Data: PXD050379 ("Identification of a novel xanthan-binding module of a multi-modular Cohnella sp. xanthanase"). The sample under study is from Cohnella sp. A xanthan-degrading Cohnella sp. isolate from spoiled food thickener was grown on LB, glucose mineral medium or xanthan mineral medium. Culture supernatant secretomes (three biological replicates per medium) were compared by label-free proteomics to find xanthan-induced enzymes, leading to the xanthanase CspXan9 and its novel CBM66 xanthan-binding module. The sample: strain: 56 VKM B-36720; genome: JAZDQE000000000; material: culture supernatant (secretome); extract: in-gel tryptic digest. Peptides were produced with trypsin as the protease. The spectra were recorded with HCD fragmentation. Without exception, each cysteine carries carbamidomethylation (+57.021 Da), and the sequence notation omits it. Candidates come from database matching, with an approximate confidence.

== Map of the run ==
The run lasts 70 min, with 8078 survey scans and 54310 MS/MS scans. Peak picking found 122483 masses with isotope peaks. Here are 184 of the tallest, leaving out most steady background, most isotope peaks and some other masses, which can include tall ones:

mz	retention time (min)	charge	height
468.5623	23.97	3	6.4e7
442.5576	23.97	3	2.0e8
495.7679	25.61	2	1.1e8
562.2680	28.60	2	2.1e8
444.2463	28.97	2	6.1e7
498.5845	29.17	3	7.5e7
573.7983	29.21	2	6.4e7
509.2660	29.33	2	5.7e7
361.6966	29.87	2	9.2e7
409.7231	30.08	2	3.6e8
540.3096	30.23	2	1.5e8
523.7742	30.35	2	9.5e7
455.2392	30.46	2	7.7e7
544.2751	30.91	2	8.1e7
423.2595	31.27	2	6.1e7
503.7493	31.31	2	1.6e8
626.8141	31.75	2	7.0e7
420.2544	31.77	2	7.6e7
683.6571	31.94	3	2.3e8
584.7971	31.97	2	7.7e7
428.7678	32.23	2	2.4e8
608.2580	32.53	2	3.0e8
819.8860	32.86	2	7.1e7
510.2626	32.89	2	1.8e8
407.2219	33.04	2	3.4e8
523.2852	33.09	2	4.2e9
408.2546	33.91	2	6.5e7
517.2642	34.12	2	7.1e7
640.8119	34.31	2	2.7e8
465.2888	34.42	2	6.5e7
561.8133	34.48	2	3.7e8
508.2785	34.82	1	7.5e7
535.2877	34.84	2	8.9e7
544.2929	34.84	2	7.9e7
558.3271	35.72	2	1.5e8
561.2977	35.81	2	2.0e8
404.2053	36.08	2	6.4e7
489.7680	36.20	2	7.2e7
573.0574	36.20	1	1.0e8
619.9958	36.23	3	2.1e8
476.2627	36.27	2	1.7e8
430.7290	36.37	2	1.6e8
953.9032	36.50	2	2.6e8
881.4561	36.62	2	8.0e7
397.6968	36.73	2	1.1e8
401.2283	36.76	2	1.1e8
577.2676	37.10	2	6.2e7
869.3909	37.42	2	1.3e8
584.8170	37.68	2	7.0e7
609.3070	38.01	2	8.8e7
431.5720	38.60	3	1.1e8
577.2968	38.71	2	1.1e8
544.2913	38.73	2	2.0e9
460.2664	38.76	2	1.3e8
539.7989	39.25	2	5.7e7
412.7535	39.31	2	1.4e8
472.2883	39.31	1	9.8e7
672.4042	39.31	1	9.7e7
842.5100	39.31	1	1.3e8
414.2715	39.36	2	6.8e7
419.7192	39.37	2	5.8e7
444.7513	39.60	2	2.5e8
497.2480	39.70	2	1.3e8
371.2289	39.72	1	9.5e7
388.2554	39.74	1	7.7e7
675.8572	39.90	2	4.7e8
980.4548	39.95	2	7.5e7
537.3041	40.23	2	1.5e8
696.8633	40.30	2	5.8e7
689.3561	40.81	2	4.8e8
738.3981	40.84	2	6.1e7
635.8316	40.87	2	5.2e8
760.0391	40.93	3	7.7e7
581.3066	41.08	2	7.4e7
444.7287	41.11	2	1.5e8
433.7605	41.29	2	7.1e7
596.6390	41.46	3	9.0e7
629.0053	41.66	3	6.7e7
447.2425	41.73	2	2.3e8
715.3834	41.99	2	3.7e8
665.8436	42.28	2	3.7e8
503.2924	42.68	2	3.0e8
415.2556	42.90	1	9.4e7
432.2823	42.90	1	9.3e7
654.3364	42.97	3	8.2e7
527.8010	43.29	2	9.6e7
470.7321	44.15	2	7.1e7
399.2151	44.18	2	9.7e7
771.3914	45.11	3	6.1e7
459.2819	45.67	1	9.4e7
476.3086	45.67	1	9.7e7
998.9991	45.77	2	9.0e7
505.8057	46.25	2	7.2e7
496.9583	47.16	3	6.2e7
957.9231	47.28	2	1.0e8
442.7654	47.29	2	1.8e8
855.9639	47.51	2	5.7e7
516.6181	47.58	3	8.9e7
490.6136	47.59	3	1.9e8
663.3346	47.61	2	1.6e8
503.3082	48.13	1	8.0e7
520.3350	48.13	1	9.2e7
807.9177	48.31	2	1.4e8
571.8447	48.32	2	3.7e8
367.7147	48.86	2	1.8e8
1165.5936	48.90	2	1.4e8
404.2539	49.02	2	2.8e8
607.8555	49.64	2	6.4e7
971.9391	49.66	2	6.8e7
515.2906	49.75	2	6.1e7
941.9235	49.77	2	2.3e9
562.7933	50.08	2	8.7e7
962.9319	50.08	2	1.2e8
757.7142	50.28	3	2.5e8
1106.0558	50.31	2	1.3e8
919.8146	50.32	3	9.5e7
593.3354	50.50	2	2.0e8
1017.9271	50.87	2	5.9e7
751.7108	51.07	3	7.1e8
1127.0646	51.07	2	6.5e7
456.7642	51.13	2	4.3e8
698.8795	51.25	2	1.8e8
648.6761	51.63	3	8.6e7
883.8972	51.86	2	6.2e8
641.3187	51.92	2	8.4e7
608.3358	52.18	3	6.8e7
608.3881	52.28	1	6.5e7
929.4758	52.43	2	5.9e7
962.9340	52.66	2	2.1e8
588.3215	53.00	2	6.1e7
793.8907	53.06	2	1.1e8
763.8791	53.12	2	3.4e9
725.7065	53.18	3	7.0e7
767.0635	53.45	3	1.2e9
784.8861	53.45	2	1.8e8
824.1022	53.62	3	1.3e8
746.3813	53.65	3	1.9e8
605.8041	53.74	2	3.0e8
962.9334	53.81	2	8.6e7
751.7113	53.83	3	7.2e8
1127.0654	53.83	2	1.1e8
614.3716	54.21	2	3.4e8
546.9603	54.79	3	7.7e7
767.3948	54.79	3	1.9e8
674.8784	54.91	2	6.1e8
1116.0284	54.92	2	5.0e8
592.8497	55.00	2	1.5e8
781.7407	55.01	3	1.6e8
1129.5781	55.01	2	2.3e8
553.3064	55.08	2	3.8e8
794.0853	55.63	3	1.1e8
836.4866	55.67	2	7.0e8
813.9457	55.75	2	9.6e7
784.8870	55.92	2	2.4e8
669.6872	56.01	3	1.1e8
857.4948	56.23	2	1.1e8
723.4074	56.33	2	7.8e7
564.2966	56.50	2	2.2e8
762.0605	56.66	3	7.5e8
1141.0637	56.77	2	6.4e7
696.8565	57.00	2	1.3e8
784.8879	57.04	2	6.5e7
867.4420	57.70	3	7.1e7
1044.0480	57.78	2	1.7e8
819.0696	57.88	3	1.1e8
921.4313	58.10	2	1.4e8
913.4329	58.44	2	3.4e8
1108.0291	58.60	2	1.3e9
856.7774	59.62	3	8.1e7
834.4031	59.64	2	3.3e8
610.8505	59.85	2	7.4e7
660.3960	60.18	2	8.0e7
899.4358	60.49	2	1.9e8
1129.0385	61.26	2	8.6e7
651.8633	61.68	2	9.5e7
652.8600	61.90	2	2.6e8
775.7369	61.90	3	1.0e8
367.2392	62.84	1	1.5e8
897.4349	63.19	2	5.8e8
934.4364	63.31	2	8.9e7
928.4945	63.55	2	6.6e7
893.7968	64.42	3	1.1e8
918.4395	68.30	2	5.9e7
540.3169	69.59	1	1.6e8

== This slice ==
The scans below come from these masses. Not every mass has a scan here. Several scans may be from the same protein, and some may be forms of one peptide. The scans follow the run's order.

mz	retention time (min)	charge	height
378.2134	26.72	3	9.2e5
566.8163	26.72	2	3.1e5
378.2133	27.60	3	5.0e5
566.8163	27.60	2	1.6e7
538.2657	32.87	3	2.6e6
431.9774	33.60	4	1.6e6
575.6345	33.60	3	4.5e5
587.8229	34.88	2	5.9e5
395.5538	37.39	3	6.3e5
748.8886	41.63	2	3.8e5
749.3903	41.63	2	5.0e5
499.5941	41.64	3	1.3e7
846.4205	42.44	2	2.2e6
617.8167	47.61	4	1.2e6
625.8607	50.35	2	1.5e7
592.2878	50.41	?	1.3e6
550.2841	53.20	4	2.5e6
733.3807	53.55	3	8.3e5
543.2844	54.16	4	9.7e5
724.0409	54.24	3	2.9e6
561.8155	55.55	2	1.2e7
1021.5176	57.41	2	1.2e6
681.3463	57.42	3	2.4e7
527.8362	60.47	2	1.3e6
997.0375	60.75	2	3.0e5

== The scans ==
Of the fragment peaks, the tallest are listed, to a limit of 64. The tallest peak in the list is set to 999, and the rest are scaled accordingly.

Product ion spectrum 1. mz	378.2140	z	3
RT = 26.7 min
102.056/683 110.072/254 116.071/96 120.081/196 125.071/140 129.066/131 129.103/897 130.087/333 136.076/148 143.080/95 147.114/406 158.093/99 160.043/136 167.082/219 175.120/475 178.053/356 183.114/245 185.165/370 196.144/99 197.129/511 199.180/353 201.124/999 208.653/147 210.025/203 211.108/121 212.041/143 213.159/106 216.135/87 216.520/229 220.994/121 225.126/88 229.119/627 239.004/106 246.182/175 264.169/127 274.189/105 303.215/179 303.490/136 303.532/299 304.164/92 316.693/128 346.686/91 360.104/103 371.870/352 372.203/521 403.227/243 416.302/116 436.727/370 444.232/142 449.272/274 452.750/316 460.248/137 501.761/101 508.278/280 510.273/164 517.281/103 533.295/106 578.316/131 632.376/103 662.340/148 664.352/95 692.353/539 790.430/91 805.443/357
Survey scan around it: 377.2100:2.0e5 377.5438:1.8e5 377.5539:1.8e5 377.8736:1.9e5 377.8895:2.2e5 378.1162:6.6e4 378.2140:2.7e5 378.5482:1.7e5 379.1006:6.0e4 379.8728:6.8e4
Assignments: 147.114 y_1, 449.272 y_4, 578.316 y_5, 692.353 y_6, 346.686 y_6^2, 805.443 y_7, 403.227 y_7^2, 517.281 y_9^2, 229.119 b_2, 129.103 y_1-H2O, 130.087 y_1-NH3, 216.135 y_4-H2O^2, 508.278 y_9-H2O^2, 211.108 b_2-H2O, 201.124 a_2, 372.203 prec-H2O^3, 102.056 Imm-E
Call: VEVLNESSKK
Probability correct: 0.99
Source protein: Small ribosomal subunit protein uS19 (rpsS, A0ABT6T9D4, Cohnella hashimotonis)

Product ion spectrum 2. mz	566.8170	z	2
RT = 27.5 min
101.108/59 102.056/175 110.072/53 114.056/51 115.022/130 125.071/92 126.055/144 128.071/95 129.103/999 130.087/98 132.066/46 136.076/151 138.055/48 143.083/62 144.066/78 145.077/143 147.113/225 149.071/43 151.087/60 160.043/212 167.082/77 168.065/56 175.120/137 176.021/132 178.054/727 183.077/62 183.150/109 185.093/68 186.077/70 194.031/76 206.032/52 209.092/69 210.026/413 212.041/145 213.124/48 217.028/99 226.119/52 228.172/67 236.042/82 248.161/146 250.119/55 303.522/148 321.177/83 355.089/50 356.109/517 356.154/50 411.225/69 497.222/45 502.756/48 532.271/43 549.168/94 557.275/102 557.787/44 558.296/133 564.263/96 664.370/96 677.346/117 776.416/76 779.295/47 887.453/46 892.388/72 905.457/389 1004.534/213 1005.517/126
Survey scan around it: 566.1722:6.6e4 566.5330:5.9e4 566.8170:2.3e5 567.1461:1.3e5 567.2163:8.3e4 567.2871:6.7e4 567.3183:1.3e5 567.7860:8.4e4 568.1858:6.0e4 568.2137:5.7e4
Assignments: 147.113 y_1, 321.177 y_3, 564.263 y_5, 677.346 y_6, 776.416 y_7, 905.457 y_8, 1004.534 y_9, 228.172 b_2, 129.103 y_1-H2O, 130.087 y_1-NH3, 887.453 y_8-H2O, 101.108 a_1, 558.296 prec-NH3^2, 102.056 Imm-E
Call: KVEVLNESSK
Probability correct: 0.99
Source protein: Small ribosomal subunit protein uS19 (rpsS, A0ABT6T9D4, Cohnella hashimotonis)

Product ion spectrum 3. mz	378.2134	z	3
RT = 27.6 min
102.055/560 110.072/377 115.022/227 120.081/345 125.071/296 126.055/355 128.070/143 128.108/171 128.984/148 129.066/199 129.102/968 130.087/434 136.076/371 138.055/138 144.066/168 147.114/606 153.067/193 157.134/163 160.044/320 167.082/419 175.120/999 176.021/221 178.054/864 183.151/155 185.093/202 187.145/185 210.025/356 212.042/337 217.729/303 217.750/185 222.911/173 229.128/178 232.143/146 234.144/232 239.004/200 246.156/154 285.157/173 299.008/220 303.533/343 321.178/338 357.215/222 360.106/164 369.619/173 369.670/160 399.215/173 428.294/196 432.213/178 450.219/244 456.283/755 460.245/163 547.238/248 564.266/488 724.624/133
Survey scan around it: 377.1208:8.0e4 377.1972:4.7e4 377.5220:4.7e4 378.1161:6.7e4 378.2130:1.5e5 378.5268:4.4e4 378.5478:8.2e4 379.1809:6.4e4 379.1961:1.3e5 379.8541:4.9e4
The same neutral mass as scan 2, in a different charge state and at about the same time. Shared peaks include scan 2's y_1, y_3 and y_5.
Assignments: 147.114 y_1, 234.144 y_2, 321.178 y_3, 450.219 y_4, 564.266 y_5, 357.215 b_3, 456.283 b_4, 129.102 y_1-H2O, 130.087 y_1-NH3, 432.213 y_4-H2O, 547.238 y_5-NH3, 102.055 Imm-E
Call: KVEVLNESSK
Probability correct: 0.99
Source protein: Small ribosomal subunit protein uS19 (rpsS, A0ABT6T9D4, Cohnella hashimotonis)

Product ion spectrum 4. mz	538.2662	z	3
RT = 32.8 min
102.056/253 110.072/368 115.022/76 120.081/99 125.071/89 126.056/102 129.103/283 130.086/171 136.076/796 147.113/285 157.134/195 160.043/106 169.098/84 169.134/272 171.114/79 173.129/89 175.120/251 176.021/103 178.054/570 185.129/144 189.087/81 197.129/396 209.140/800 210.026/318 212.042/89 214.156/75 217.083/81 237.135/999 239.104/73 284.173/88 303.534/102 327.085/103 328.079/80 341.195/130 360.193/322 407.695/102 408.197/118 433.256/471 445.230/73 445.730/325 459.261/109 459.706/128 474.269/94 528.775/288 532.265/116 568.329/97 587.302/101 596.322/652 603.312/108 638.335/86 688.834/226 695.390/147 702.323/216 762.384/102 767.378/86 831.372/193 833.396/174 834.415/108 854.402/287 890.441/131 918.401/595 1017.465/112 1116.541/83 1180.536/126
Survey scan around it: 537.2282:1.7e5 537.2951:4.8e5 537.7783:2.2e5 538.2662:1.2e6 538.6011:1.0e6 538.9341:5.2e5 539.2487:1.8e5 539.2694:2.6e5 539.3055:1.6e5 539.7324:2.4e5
Assignments: 147.113 y_1, 284.173 y_2, 341.195 y_3, 587.302 y_5, 702.323 y_6, 831.372 y_7, 918.401 y_8, 459.706 y_8^2, 1017.465 y_9, 1180.536 y_10, 688.834 y_12^2, 237.135 b_2, 433.256 b_4, 596.322 b_5, 695.390 b_6, 129.103 y_1-H2O, 130.086 y_1-NH3, 854.402 y_8-CH4SO, 1116.541 y_10-CH4SO, 209.140 a_2, 568.329 a_5, 532.265 prec-H2O^3, 169.134 int(VP-CO), 189.087 int(SE-CO), 197.129 int(VP), 217.083 int(SE), 360.193 int(PVY), 459.261 int(VPVY), 102.056 Imm-E, 110.072 Imm-H, 136.076 Imm-Y
Call: HVPVYVSEDM[Oxidation]VGHK
Probability correct: 0.99
Source protein: Small ribosomal subunit protein uS19 (rpsS, A0ABT6T9D4, Cohnella hashimotonis)

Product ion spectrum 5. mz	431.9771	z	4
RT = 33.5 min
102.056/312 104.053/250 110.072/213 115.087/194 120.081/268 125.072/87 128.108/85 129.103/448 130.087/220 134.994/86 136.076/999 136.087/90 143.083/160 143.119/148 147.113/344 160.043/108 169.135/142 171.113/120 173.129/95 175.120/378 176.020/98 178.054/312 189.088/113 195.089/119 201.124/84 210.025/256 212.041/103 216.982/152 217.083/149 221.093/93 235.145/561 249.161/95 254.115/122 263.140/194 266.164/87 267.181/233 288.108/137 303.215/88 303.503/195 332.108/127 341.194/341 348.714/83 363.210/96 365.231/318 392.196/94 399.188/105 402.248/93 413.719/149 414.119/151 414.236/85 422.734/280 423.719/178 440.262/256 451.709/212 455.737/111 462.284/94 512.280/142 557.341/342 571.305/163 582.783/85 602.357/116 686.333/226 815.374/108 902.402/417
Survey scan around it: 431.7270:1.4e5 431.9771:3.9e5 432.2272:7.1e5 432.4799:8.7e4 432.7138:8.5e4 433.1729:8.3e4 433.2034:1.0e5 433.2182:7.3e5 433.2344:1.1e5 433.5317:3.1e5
Assignments: 147.113 y_1, 341.194 y_3, 440.262 y_4, 571.305 y_5, 686.333 y_6, 815.374 y_7, 902.402 y_8, 451.709 y_8^2, 582.783 y_10^2, 266.164 b_2, 365.231 b_3, 462.284 b_4, 129.103 y_1-H2O, 130.087 y_1-NH3, 399.188 y_7-H2O^2, 125.072 b_2-NH3^2, 332.108 int(SED), 102.056 Imm-E, 104.053 Imm-M, 110.072 Imm-H, 136.076 Imm-Y
Call: KHVPVYVSEDMVGHK
Probability correct: 0.99
Source protein: Small ribosomal subunit protein uS19 (rpsS, A0ABT6T9D4, Cohnella hashimotonis)

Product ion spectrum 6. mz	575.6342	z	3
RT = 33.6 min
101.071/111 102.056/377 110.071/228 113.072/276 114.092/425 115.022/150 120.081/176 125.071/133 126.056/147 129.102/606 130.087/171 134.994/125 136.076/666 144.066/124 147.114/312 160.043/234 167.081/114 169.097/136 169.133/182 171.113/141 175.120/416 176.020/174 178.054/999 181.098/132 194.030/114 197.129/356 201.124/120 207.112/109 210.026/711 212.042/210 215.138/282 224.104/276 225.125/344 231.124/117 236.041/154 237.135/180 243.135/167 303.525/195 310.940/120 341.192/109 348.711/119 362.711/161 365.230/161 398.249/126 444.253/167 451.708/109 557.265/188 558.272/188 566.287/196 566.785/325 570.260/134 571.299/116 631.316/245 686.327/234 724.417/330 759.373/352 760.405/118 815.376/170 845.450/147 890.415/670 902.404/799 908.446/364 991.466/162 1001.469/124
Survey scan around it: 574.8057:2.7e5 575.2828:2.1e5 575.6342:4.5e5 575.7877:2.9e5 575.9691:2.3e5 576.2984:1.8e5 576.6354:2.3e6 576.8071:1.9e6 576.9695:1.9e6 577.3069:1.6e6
The same neutral mass as scan 5, at another charge and at about the same time. Recurring here: scan 5's b_3, y_1, y_3, y_5, y_6, y_7, y_8 and y_8^2.
Assignments: 147.114 y_1, 341.192 y_3, 571.299 y_5, 686.327 y_6, 815.376 y_7, 902.404 y_8, 451.708 y_8^2, 1001.469 y_9, 365.230 b_3, 724.417 b_6, 362.711 b_6^2, 129.102 y_1-H2O, 130.087 y_1-NH3, 125.071 b_2-NH3^2, 102.056 Imm-E, 110.071 Imm-H, 136.076 Imm-Y
Call: KHVPVYVSEDMVGHK
Probability correct: 0.99
Source protein: Small ribosomal subunit protein uS19 (rpsS, A0ABT6T9D4, Cohnella hashimotonis)

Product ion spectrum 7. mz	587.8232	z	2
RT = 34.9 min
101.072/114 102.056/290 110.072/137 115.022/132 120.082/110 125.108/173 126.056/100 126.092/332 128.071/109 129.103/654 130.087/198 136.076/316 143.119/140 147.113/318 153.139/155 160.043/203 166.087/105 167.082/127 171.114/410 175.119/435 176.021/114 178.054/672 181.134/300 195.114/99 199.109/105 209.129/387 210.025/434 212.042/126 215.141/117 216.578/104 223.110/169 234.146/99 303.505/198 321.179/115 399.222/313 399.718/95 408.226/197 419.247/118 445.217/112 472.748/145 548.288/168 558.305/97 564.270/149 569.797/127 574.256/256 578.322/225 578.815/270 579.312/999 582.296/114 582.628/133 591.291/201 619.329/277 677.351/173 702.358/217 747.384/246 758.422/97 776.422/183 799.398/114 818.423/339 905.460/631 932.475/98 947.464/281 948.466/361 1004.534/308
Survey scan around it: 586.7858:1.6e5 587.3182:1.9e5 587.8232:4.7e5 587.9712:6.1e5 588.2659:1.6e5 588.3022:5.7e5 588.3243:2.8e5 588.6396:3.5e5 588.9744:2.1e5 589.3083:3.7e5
Against scan 2, the neutral mass is about 42.01 Da heavier. The peaks in common include that scan's y_1, y_3, y_5, y_6, y_7, y_8 and y_9.
Assignments: 147.113 y_1, 234.146 y_2, 321.179 y_3, 564.270 y_5, 677.351 y_6, 776.422 y_7, 905.460 y_8, 1004.534 y_9, 171.114 b_1, 399.222 b_3, 129.103 y_1-H2O, 130.087 y_1-NH3, 143.119 a_1, 578.815 prec-H2O^2, 579.312 prec-NH3^2, 102.056 Imm-E
Call: [Acetyl]-KVEVLNESSK
Probability correct: 0.90
Source protein: Small ribosomal subunit protein uS19 (rpsS, A0ABT6T9D4, Cohnella hashimotonis)

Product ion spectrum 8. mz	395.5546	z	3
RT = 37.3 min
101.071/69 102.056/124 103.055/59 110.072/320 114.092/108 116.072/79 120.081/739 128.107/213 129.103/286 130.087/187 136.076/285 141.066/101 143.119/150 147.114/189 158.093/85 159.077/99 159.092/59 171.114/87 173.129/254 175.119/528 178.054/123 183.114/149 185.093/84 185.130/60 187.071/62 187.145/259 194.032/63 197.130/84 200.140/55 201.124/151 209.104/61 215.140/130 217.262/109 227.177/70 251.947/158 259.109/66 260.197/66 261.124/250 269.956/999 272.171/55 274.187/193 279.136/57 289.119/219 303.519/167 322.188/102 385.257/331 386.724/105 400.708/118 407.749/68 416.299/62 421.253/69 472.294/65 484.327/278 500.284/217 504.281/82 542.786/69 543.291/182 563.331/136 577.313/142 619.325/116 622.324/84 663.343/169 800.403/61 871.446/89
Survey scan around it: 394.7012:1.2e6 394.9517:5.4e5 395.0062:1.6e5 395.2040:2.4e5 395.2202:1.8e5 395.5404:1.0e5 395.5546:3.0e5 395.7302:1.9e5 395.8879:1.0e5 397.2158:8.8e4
Assignments: 175.119 y_1, 274.187 y_2, 500.284 y_4, 663.343 y_5, 800.403 y_6, 400.708 y_6^2, 871.446 y_7, 543.291 y_9^2, 201.124 b_2, 158.093 y_1-NH3, 183.114 b_2-H2O, 173.129 a_2, 322.188 int(LAH), 102.056 Imm-E, 110.072 Imm-H, 136.076 Imm-Y
Call: VTLAHYPEVR
Probability correct: 0.99
Source protein: 4-diphosphocytidyl-2-C-methyl-D-erythritol kinase (ispE, A0ABT6TRG4, Cohnella hashimotonis)

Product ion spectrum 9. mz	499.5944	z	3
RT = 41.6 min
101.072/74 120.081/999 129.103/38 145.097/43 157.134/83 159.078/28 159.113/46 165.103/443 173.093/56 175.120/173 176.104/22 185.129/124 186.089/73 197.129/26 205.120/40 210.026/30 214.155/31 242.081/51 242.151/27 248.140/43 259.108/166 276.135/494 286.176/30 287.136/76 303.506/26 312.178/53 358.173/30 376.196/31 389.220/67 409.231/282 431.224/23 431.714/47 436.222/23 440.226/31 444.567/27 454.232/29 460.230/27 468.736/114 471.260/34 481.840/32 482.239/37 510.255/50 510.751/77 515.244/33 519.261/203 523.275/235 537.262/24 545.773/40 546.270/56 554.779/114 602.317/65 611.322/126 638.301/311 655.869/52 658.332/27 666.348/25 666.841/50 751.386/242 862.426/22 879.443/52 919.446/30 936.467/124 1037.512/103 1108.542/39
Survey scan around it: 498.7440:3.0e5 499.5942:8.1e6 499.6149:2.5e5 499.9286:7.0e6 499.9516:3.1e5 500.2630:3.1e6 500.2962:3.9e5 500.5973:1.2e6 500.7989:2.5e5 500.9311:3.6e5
Assignments: 175.120 y_1, 312.178 y_2, 409.231 y_3, 205.120 y_3^2, 523.275 y_4, 638.301 y_5, 751.386 y_6, 376.196 y_6^2, 879.443 y_7, 440.226 y_7^2, 936.467 y_8, 468.736 y_8^2, 1037.512 y_9, 519.261 y_9^2, 1108.542 y_10, 554.779 y_10^2, 611.322 y_11^2, 276.135 b_2, 389.220 b_3, 862.426 y_7-NH3, 431.224 y_7-H2O^2, 431.714 y_7-NH3^2, 919.446 y_8-NH3, 510.255 y_9-H2O^2, 510.751 y_9-NH3^2, 545.773 y_10-H2O^2, 546.270 y_10-NH3^2, 602.317 y_11-H2O^2, 666.348 y_12-H2O^2, 666.841 y_12-NH3^2, 259.108 b_2-NH3, 248.140 a_2, 145.097 int(AT-CO), 157.134 int(LA-CO), 159.078 int(TG), 173.093 int(AT), 185.129 int(LA), 186.089 int(GQ), 214.155 int(QL-CO), 242.151 int(QL), 286.176 int(LAT), 287.136 int(TGQ), 358.173 int(ATGQ), 101.072 Imm-Q, 120.081 Imm-F
Call: FQLATGQLDNPHR
Probability correct: 0.99
Source protein: Large ribosomal subunit protein uL29 (rpmC, A0ABT6T985, Cohnella hashimotonis)

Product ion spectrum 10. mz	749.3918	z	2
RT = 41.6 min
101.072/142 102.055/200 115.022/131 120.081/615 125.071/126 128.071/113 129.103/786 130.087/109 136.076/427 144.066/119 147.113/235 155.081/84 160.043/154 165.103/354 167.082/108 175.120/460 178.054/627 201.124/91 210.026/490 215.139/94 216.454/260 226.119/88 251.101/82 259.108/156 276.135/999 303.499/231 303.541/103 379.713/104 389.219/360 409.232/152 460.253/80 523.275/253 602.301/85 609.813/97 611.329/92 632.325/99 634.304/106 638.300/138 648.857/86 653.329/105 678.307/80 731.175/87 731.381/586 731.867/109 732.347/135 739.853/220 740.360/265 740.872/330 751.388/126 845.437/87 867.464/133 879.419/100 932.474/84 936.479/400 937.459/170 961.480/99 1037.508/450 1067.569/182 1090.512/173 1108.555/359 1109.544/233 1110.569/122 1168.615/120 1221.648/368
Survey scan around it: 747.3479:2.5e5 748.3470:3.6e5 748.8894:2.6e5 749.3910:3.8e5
Assignments: 175.120 y_1, 409.232 y_3, 523.275 y_4, 638.300 y_5, 751.388 y_6, 936.479 y_8, 1037.508 y_9, 1108.555 y_10, 1221.648 y_11, 611.329 y_11^2, 276.135 b_2, 389.219 b_3, 460.253 b_4, 259.108 b_2-NH3, 101.072 Imm-Q, 120.081 Imm-F
Call: FQLATGQLDNPHR via the M+1 peak
Probability correct: 0.99
Source protein: Large ribosomal subunit protein uL29 (rpmC, A0ABT6T985, Cohnella hashimotonis)

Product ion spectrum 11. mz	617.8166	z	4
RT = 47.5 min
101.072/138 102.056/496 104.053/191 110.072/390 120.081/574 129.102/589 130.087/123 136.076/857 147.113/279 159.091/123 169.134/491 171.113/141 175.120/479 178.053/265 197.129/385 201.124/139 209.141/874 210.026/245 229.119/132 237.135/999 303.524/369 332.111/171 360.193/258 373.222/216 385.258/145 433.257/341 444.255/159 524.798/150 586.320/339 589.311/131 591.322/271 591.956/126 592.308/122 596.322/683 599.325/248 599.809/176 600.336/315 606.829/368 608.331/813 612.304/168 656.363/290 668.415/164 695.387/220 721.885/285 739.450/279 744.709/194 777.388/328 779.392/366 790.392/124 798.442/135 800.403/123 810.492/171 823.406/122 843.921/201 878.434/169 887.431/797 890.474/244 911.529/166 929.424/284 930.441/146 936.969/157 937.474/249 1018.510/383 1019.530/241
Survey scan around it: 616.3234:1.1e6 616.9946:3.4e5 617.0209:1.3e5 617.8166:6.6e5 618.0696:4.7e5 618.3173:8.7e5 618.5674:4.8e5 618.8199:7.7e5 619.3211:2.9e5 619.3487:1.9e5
Relative to scan 4, the neutral mass is about 855.46 Da heavier. The peaks in common include scan 4's b_2, b_4, b_5 and b_6. Moved by the same mass, divided by the ion's charge: scan 4's y_8^2 to 887.431 (y_16^2 here).
Assignments: 175.120 y_1, 373.222 y_3, 444.255 y_4, 591.322 y_5, 777.388 y_7, 890.474 y_8, 606.829 y_11^2, 656.363 y_12^2, 721.885 y_13^2, 779.392 y_14^2, 843.921 y_15^2, 887.431 y_16^2, 591.956 y_16^3, 936.969 y_17^2, 1018.510 y_18^2, 744.709 y_20^3, 237.135 b_2, 433.257 b_4, 596.322 b_5, 695.387 b_6, 878.434 y_16-H2O^2, 209.141 a_2, 169.134 int(VP-CO), 171.113 int(LG), 197.129 int(VP), 332.111 int(SED), 360.193 int(PVY), 102.056 Imm-E, 104.053 Imm-M, 110.072 Imm-H, 120.081 Imm-F, 136.076 Imm-Y, 937.474 y_17^2+i
Call: HVPVYVSEDMVGHKLGEFAPTR
Probability correct: 0.99
Source protein: Small ribosomal subunit protein uS19 (rpsS, A0ABT6T9D4, Cohnella hashimotonis)

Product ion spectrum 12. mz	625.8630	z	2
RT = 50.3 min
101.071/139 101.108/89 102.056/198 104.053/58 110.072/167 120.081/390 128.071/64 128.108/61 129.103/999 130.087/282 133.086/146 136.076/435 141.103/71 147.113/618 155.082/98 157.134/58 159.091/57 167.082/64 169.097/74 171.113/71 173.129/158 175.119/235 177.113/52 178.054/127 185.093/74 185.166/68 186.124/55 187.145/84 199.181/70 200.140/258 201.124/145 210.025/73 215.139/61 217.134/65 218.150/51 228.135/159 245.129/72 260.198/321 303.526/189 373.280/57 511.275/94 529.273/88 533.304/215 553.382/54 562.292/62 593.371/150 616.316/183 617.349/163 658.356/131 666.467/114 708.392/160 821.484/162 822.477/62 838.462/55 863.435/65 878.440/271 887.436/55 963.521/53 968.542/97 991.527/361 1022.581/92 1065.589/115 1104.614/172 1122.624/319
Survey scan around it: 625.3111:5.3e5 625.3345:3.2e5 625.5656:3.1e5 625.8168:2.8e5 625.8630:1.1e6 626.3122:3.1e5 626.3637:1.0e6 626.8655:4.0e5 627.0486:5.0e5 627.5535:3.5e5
Assignments: 147.113 y_1, 260.198 y_2, 373.280 y_3, 593.371 y_5, 708.392 y_6, 821.484 y_7, 968.542 y_8, 1065.589 y_9, 533.304 y_9^2, 1122.624 y_10, 186.124 b_2, 658.356 b_6, 878.440 b_8, 991.527 b_9, 1104.614 b_10, 129.103 y_1-H2O, 130.087 y_1-NH3, 169.097 b_2-NH3, 101.108 a_1, 617.349 prec-NH3^2, 155.082 int(GP), 217.134 int(PF-CO), 245.129 int(PF), 120.081 Imm-F, 136.076 Imm-Y
Call: KGPFIDGYLLK
Probability correct: 0.99
Source protein: Small ribosomal subunit protein uS19 (rpsS, A0ABT6T9D4, Cohnella hashimotonis)

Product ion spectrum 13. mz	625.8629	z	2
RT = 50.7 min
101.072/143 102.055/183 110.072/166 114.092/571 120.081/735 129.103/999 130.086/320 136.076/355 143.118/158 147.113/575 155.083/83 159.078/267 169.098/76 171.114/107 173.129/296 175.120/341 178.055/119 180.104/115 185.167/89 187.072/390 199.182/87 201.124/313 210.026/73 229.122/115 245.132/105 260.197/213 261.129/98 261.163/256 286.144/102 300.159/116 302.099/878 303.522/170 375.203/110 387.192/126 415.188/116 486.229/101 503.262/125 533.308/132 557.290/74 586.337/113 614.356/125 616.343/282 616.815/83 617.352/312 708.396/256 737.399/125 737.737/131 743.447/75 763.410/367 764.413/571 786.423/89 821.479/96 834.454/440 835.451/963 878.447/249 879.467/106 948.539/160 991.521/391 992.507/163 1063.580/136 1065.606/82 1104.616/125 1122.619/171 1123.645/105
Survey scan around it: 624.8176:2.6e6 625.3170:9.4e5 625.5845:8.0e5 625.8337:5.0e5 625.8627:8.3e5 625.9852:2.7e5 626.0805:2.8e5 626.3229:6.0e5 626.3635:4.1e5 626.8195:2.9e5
Same precursor as scan 12 and at about the same time. Recurring here: that scan's b_10, y_1, y_2, y_6, y_7, y_9, y_9^2 and y_10.
Assignments: 147.113 y_1, 260.197 y_2, 708.396 y_6, 821.479 y_7, 1065.606 y_9, 533.308 y_9^2, 1122.619 y_10, 878.447 b_8, 991.521 b_9, 1104.616 b_10, 129.103 y_1-H2O, 130.086 y_1-NH3, 169.098 b_2-NH3, 617.352 prec-NH3^2, 120.081 Imm-F, 136.076 Imm-Y
Call: KGPFIDGYLLK
Probability correct: 0.99
Source protein: Small ribosomal subunit protein uS19 (rpsS, A0ABT6T9D4, Cohnella hashimotonis)

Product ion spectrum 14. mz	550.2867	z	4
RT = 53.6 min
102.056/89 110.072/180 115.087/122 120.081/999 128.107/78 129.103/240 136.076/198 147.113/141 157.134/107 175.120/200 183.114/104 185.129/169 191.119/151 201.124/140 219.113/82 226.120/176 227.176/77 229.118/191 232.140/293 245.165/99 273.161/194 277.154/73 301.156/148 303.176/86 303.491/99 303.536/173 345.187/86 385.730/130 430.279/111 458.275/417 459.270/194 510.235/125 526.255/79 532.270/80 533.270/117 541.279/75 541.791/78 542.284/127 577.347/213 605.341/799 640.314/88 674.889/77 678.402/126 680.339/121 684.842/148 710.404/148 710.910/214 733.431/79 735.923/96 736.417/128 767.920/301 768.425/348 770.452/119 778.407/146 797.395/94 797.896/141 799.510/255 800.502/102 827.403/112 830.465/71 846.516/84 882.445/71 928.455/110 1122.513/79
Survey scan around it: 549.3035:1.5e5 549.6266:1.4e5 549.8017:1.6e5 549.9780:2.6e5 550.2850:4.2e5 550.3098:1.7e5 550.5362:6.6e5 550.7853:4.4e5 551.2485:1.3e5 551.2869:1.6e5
Assignments: 175.120 y_1, 232.140 y_2, 510.235 y_4, 680.339 y_6, 827.403 y_7, 928.455 y_8, 533.270 y_9^2, 1122.513 y_10, 684.842 y_12^2, 797.395 y_14^2, 345.187 b_3, 458.275 b_4, 605.341 b_5, 303.176 b_5^2, 830.465 b_7, 430.279 a_4, 577.347 a_5, 191.119 int(FA-CO), 219.113 int(FA), 226.120 int(PQ), 110.072 Imm-H, 120.081 Imm-F, 136.076 Imm-Y, 797.896 y_14^2+i
Call: RSTIFPQFVGHTFAVYDGR
Probability correct: 0.99
Source protein: Small ribosomal subunit protein uS19 (rpsS, A0ABT6T9D4, Cohnella hashimotonis)

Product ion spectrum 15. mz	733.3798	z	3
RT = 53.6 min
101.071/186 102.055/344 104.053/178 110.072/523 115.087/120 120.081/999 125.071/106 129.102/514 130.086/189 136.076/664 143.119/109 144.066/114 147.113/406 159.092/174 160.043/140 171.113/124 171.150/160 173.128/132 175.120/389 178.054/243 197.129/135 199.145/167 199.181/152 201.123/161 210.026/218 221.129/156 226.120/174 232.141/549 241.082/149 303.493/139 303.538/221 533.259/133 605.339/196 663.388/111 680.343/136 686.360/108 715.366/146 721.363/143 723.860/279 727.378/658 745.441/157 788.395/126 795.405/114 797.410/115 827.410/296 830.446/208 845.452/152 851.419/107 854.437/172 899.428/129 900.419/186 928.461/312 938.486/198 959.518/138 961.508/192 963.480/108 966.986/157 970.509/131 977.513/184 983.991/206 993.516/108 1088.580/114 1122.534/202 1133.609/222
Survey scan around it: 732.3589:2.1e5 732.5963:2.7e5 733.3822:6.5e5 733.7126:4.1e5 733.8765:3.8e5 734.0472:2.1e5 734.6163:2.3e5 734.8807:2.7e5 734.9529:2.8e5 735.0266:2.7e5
Same neutral mass as scan 14, at another charge and at about the same time. The peaks in common include that scan's b_7, y_1, y_2, y_6, y_7, y_8, y_9^2 and y_10.
Assignments: 175.120 y_1, 232.141 y_2, 680.343 y_6, 827.410 y_7, 928.461 y_8, 533.259 y_9^2, 1122.534 y_10, 605.339 b_5, 830.446 b_7, 977.513 b_8, 1133.609 b_10, 686.360 b_12^2, 795.405 b_14^2, 983.991 b_17^2, 788.395 y_14-H2O^2, 221.129 b_4-NH3^2, 959.518 b_8-H2O, 727.378 prec-H2O^3, 143.119 int(AV-CO), 171.113 int(AV), 226.120 int(PQ), 101.071 Imm-Q, 110.072 Imm-H, 120.081 Imm-F, 136.076 Imm-Y
Call: RSTIFPQFVGHTFAVYDGR
Probability correct: 0.99
Source protein: Small ribosomal subunit protein uS19 (rpsS, A0ABT6T9D4, Cohnella hashimotonis)

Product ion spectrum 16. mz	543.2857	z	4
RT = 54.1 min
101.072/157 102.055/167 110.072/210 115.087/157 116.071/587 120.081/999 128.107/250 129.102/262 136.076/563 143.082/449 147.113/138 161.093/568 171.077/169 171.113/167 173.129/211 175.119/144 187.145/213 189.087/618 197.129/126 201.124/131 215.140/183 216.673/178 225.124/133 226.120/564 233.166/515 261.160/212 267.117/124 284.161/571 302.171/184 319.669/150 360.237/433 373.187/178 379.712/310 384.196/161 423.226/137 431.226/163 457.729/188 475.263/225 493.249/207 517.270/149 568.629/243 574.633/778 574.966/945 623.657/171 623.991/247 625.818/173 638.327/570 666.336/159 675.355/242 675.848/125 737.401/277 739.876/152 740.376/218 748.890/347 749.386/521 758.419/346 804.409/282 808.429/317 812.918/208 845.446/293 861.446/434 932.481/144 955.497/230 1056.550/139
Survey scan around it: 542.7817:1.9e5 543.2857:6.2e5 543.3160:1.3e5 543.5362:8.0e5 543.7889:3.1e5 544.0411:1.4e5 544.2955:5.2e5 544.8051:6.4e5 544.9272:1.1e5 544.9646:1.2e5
Assignments: 147.113 y_1, 360.237 y_3, 475.263 y_4, 638.327 y_5, 319.669 y_5^2, 737.401 y_6, 808.429 y_7, 955.497 y_8, 1056.550 y_9, 625.818 y_11^2, 675.355 y_12^2, 748.890 y_13^2, 812.918 y_14^2, 861.446 y_15^2, 574.633 y_15^3, 623.657 y_16^3, 189.087 b_2, 302.171 b_3, 129.102 y_1-H2O, 739.876 y_13-H2O^2, 740.376 y_13-NH3^2, 804.409 y_14-NH3^2, 171.077 b_2-H2O, 284.161 b_3-H2O, 431.226 b_4-H2O, 161.093 a_2, 171.113 int(AV), 187.145 int(TI-CO), 197.129 int(TI-H2O), 215.140 int(TI), 226.120 int(PQ), 233.166 int(IF-CO), 261.160 int(IF), 373.187 int(FPQ), 666.336 int(PQFVGH), 101.072 Imm-Q, 110.072 Imm-H, 120.081 Imm-F, 136.076 Imm-Y, 574.966 y_15^3+i, 623.991 y_16^3+i, 749.386 y_13^2+i
Call: STIFPQFVGHTFAVYDGRK
Probability correct: 0.99
Source protein: Small ribosomal subunit protein uS19 (rpsS, A0ABT6T9D4, Cohnella hashimotonis)

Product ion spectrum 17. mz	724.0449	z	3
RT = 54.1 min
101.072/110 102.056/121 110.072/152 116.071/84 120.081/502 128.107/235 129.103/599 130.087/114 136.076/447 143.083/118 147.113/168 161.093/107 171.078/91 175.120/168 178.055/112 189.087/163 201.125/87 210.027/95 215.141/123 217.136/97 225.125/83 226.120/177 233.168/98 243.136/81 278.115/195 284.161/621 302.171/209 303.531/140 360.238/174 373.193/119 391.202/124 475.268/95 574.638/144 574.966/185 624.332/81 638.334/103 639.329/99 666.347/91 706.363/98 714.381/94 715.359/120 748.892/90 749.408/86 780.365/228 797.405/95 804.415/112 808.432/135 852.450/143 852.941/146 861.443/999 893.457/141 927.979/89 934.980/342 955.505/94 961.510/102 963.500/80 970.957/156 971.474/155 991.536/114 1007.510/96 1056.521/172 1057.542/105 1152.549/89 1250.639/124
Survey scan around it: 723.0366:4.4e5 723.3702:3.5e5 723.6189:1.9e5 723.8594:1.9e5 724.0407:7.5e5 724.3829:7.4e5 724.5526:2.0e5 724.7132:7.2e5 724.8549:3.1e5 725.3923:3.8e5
The same neutral mass as scan 16, in a different charge state and at about the same time. Shared peaks include that scan's y_1, y_3, y_4, y_5, y_7, y_8, y_13^2 and y_15^2.
Assignments: 147.113 y_1, 360.238 y_3, 475.268 y_4, 638.334 y_5, 808.432 y_7, 955.505 y_8, 1250.639 y_11, 748.892 y_13^2, 861.443 y_15^2, 934.980 y_16^2, 991.536 y_17^2, 189.087 b_2, 302.171 b_3, 129.103 y_1-H2O, 130.087 y_1-NH3, 666.347 y_12-H2O^2, 804.415 y_14-NH3^2, 852.450 y_15-H2O^2, 852.941 y_15-NH3^2, 171.078 b_2-H2O, 284.161 b_3-H2O, 161.093 a_2, 215.141 int(TI), 226.120 int(PQ), 101.072 Imm-Q, 110.072 Imm-H, 120.081 Imm-F, 136.076 Imm-Y
Call: STIFPQFVGHTFAVYDGRK
Probability correct: 0.99
Source protein: Small ribosomal subunit protein uS19 (rpsS, A0ABT6T9D4, Cohnella hashimotonis)

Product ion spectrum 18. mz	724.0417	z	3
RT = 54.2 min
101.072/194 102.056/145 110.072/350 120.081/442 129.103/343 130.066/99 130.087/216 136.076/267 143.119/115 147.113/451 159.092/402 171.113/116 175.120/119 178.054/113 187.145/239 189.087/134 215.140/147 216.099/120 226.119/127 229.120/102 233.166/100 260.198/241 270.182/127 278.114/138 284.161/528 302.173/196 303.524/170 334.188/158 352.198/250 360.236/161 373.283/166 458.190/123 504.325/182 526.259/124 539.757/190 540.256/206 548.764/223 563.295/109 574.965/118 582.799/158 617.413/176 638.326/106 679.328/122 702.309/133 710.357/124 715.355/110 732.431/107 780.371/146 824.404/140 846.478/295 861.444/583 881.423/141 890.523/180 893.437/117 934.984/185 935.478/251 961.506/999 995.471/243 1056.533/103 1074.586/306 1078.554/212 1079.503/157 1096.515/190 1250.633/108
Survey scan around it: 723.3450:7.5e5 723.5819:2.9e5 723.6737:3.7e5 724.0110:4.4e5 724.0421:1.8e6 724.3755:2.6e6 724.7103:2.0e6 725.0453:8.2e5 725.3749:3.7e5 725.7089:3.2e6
Same precursor as scan 17 and at about the same time. The peaks in common include that scan's b_2, b_3, y_1, y_3, y_5, y_11, y_15^2 and y_16^2.
Assignments: 147.113 y_1, 360.236 y_3, 638.326 y_5, 1250.633 y_11, 861.444 y_15^2, 934.984 y_16^2, 189.087 b_2, 302.173 b_3, 129.103 y_1-H2O, 130.087 y_1-NH3, 284.161 b_3-H2O, 101.072 Imm-Q, 110.072 Imm-H, 120.081 Imm-F, 136.076 Imm-Y, 935.478 y_16^2+i
Call: STIFPQFVGHTFAVYDGRK
Probability correct: 0.90
Source protein: Small ribosomal subunit protein uS19 (rpsS, A0ABT6T9D4, Cohnella hashimotonis)

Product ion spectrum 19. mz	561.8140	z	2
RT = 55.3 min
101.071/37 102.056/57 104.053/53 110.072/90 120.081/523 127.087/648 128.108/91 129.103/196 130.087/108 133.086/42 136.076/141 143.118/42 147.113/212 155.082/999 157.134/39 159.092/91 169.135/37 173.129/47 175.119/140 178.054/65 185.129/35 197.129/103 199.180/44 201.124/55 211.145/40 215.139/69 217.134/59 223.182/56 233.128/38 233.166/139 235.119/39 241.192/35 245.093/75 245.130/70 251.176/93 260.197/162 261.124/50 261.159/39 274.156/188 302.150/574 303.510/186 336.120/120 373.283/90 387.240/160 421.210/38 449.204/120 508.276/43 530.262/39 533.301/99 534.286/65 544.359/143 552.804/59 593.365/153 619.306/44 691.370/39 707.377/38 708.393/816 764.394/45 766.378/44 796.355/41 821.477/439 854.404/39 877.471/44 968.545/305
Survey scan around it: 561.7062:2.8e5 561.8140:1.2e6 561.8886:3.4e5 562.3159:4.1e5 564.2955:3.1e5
Relative to scan 13, this peptide measures about 128.10 Da lighter. Recurring here: scan 13's y_1, y_2, y_6, y_7 and y_9^2.
Assignments: 147.113 y_1, 260.197 y_2, 373.283 y_3, 593.365 y_5, 708.393 y_6, 821.477 y_7, 968.545 y_8, 533.301 y_9^2, 155.082 b_2, 302.150 b_3, 530.262 b_5, 129.103 y_1-H2O, 130.087 y_1-NH3, 691.370 y_6-NH3, 127.087 a_2, 274.156 a_3, 552.804 prec-H2O^2, 217.134 int(PF-CO), 233.166 int(FI-CO), 245.130 int(PF), 261.159 int(FI), 336.120 int(DGY), 449.204 int(IDGY), 120.081 Imm-F, 136.076 Imm-Y
Call: GPFIDGYLLK
Probability correct: 0.99
Source protein: Small ribosomal subunit protein uS19 (rpsS, A0ABT6T9D4, Cohnella hashimotonis)

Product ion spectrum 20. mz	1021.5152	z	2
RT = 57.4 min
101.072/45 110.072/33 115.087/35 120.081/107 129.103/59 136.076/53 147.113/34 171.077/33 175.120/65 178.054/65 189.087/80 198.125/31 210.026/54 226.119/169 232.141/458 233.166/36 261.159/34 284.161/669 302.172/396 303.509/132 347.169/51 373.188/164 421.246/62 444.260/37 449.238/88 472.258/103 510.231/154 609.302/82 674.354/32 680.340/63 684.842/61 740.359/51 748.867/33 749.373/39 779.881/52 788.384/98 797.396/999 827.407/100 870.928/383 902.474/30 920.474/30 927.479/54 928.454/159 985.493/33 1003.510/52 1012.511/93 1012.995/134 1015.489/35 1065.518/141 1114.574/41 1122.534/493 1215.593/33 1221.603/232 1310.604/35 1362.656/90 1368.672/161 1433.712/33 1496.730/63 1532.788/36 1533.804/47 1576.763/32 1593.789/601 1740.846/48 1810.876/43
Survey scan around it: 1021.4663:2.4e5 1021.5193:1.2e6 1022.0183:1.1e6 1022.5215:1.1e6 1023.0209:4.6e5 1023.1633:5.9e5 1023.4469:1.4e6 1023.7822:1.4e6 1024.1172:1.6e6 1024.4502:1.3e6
Compared with scan 18, the neutral mass is about 128.09 Da lighter. The peaks in common include that scan's b_2 and b_3. Moved by the same mass, divided by the ion's charge: scan 18's y_5 to 510.231 (y_4 here), y_11 to 1122.534 (y_10 here), y_15^2 to 797.396 (y_14^2 here), y_16^2 to 870.928 (y_15^2 here).
Assignments: 175.120 y_1, 232.141 y_2, 347.169 y_3, 510.231 y_4, 609.302 y_5, 680.340 y_6, 827.407 y_7, 928.454 y_8, 1065.518 y_9, 1122.534 y_10, 1221.603 y_11, 1368.672 y_12, 684.842 y_12^2, 1496.730 y_13, 748.867 y_13^2, 1593.789 y_14, 797.396 y_14^2, 1740.846 y_15, 870.928 y_15^2, 927.479 y_16^2, 189.087 b_2, 302.172 b_3, 449.238 b_4, 674.354 b_6, 920.474 b_8, 1114.574 b_10, 1433.712 b_13, 1532.788 b_14, 1810.876 b_16, 740.359 y_13-NH3^2, 1576.763 y_14-NH3, 788.384 y_14-H2O^2, 171.077 b_2-H2O, 284.161 b_3-H2O, 902.474 b_8-H2O, 421.246 a_4, 1012.511 prec-H2O^2, 1012.995 prec-NH3^2, 198.125 int(PQ-CO), 226.119 int(PQ), 233.166 int(IF-CO), 261.159 int(IF), 373.188 int(FPQ), 472.258 int(PQFV), 101.072 Imm-Q, 110.072 Imm-H, 120.081 Imm-F, 136.076 Imm-Y, 749.373 y_13^2+i, 1533.804 b_14+i
Call: STIFPQFVGHTFAVYDGR
Probability correct: 0.99
Source protein: Small ribosomal subunit protein uS19 (rpsS, A0ABT6T9D4, Cohnella hashimotonis)

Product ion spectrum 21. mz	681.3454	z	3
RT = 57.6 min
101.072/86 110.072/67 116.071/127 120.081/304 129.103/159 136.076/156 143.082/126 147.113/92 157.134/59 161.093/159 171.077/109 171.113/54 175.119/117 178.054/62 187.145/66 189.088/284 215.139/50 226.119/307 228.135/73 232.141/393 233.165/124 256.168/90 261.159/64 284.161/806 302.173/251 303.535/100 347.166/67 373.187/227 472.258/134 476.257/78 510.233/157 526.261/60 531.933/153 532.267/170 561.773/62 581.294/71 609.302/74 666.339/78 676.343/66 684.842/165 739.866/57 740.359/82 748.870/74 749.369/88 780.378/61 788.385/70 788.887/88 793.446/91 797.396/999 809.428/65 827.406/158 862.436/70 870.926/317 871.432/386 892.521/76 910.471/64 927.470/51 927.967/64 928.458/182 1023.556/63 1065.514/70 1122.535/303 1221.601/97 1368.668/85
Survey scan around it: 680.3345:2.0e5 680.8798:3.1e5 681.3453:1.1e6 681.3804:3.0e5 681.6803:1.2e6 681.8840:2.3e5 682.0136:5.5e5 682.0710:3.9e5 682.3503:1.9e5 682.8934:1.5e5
Same neutral mass as scan 20, at another charge and at about the same time. Recurring here: scan 20's y_10, y_11, y_12, y_12^2, y_13^2, y_14^2, y_15^2 and y_16^2.
Assignments: 175.119 y_1, 232.141 y_2, 347.166 y_3, 510.233 y_4, 609.302 y_5, 827.406 y_7, 928.458 y_8, 1065.514 y_9, 1122.535 y_10, 561.773 y_10^2, 1221.601 y_11, 1368.668 y_12, 684.842 y_12^2, 748.870 y_13^2, 797.396 y_14^2, 870.926 y_15^2, 927.470 y_16^2, 189.088 b_2, 302.173 b_3, 739.866 y_13-H2O^2, 740.359 y_13-NH3^2, 788.385 y_14-H2O^2, 788.887 y_14-NH3^2, 171.077 b_2-H2O, 284.161 b_3-H2O, 161.093 a_2, 171.113 int(AV), 187.145 int(TI-CO), 215.139 int(TI), 226.119 int(PQ), 233.165 int(IF-CO), 261.159 int(IF), 373.187 int(FPQ), 472.258 int(PQFV), 666.339 int(PQFVGH), 101.072 Imm-Q, 110.072 Imm-H, 120.081 Imm-F, 136.076 Imm-Y, 749.369 y_13^2+i, 871.432 y_15^2+i, 927.967 y_16^2+i
Call: STIFPQFVGHTFAVYDGR
Probability correct: 0.99
Source protein: Small ribosomal subunit protein uS19 (rpsS, A0ABT6T9D4, Cohnella hashimotonis)

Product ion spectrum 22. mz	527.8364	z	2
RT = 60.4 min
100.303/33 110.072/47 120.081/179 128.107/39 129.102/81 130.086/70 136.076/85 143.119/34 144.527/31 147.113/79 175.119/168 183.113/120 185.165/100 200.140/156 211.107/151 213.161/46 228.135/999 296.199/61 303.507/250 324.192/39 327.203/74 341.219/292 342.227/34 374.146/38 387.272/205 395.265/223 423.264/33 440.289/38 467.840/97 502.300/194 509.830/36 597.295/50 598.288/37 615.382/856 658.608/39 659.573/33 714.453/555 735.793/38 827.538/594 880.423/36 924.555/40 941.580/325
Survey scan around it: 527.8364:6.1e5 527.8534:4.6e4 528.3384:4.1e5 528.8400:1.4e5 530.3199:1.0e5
Assignments: 175.119 y_1, 387.272 y_3, 502.300 y_4, 615.382 y_5, 714.453 y_6, 827.538 y_7, 941.580 y_8, 228.135 b_2, 341.219 b_3, 440.289 b_4, 924.555 y_8-NH3, 211.107 b_2-NH3, 324.192 b_3-NH3, 423.264 b_4-NH3, 200.140 a_2, 185.165 int(LV-CO), 213.161 int(LV), 327.203 int(NLV)
Call: INLVLDVLR
Probability correct: 0.99
Source protein: 4-diphosphocytidyl-2-C-methyl-D-erythritol kinase (ispE, A0ABT6TRG4, Cohnella hashimotonis)

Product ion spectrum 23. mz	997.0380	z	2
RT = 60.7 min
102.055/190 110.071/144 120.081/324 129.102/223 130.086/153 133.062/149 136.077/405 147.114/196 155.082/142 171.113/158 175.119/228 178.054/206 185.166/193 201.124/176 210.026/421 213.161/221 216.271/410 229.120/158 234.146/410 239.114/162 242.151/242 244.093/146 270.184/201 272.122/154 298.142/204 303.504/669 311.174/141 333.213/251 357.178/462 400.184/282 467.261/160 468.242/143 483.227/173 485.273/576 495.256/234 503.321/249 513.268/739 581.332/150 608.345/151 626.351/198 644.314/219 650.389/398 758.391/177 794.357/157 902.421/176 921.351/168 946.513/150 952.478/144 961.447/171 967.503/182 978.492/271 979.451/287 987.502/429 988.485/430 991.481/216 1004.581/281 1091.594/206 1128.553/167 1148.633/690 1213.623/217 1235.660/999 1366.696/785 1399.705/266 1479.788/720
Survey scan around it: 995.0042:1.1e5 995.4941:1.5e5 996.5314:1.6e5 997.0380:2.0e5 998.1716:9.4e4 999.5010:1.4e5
Assignments: 147.114 y_1, 234.146 y_2, 333.213 y_3, 503.321 y_5, 650.389 y_6, 1004.581 y_10, 1091.594 y_11, 1148.633 y_12, 1235.660 y_13, 1366.696 y_14, 1479.788 y_15, 171.113 b_2, 242.151 b_3, 357.178 b_4, 513.268 b_6, 626.351 b_7, 988.485 b_11, 129.102 y_1-H2O, 130.086 y_1-NH3, 495.256 b_6-H2O, 608.345 b_7-H2O, 485.273 a_6, 155.082 int(GP), 185.166 int(VL-CO), 201.124 int(TV), 213.161 int(VL), 244.093 int(GAD), 270.184 int(GVL), 120.081 Imm-F
Call: LGADGVLMSGSGPTVFGLVSK via the M+1 peak
Probability correct: 0.99
Source protein: 4-diphosphocytidyl-2-C-methyl-D-erythritol kinase (ispE, A0ABT6TRG4, Cohnella hashimotonis)

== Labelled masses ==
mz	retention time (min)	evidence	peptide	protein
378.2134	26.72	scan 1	VEVLNESSKK	rpsS
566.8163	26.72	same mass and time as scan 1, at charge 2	VEVLNESSKK	rpsS
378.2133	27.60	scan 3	KVEVLNESSK	rpsS
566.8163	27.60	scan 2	KVEVLNESSK	rpsS
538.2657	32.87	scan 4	HVPVYVSEDM[Oxidation]VGHK	rpsS
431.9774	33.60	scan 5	KHVPVYVSEDMVGHK	rpsS
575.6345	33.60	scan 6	KHVPVYVSEDMVGHK	rpsS
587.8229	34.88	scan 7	[Acetyl]-KVEVLNESSK	rpsS
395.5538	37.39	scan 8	VTLAHYPEVR	ispE
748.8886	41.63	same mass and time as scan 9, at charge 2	FQLATGQLDNPHR	rpmC
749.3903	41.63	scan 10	FQLATGQLDNPHR via the M+1 peak	rpmC
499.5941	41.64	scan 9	FQLATGQLDNPHR	rpmC
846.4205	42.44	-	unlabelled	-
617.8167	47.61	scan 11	HVPVYVSEDMVGHKLGEFAPTR	rpsS
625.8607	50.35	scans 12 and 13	KGPFIDGYLLK	rpsS
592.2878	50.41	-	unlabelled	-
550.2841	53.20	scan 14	RSTIFPQFVGHTFAVYDGR	rpsS
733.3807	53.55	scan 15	RSTIFPQFVGHTFAVYDGR	rpsS
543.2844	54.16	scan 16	STIFPQFVGHTFAVYDGRK	rpsS
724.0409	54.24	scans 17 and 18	STIFPQFVGHTFAVYDGRK	rpsS
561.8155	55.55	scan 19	GPFIDGYLLK	rpsS
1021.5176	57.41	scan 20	STIFPQFVGHTFAVYDGR	rpsS
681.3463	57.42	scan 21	STIFPQFVGHTFAVYDGR	rpsS
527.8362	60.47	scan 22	INLVLDVLR	ispE
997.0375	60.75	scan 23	LGADGVLMSGSGPTVFGLVSK via the M+1 peak	ispE

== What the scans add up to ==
- Scans 1, 2, 3, 4, 5, 6, 7, 11, 12, 13, 14, 15, 16, 17, 18, 19, 20 and 21: 10 peptides of Small ribosomal subunit protein uS19 (rpsS, A0ABT6T9D4, Cohnella hashimotonis). These scans cover residues 7-28 and 37-78 of its 93 residues.
- Scans 8, 22 and 23: 3 peptides of 4-diphosphocytidyl-2-C-methyl-D-erythritol kinase (ispE, A0ABT6TRG4, Cohnella hashimotonis). These scans cover residues 12-20, 222-231 and 240-260 of its 285 residues.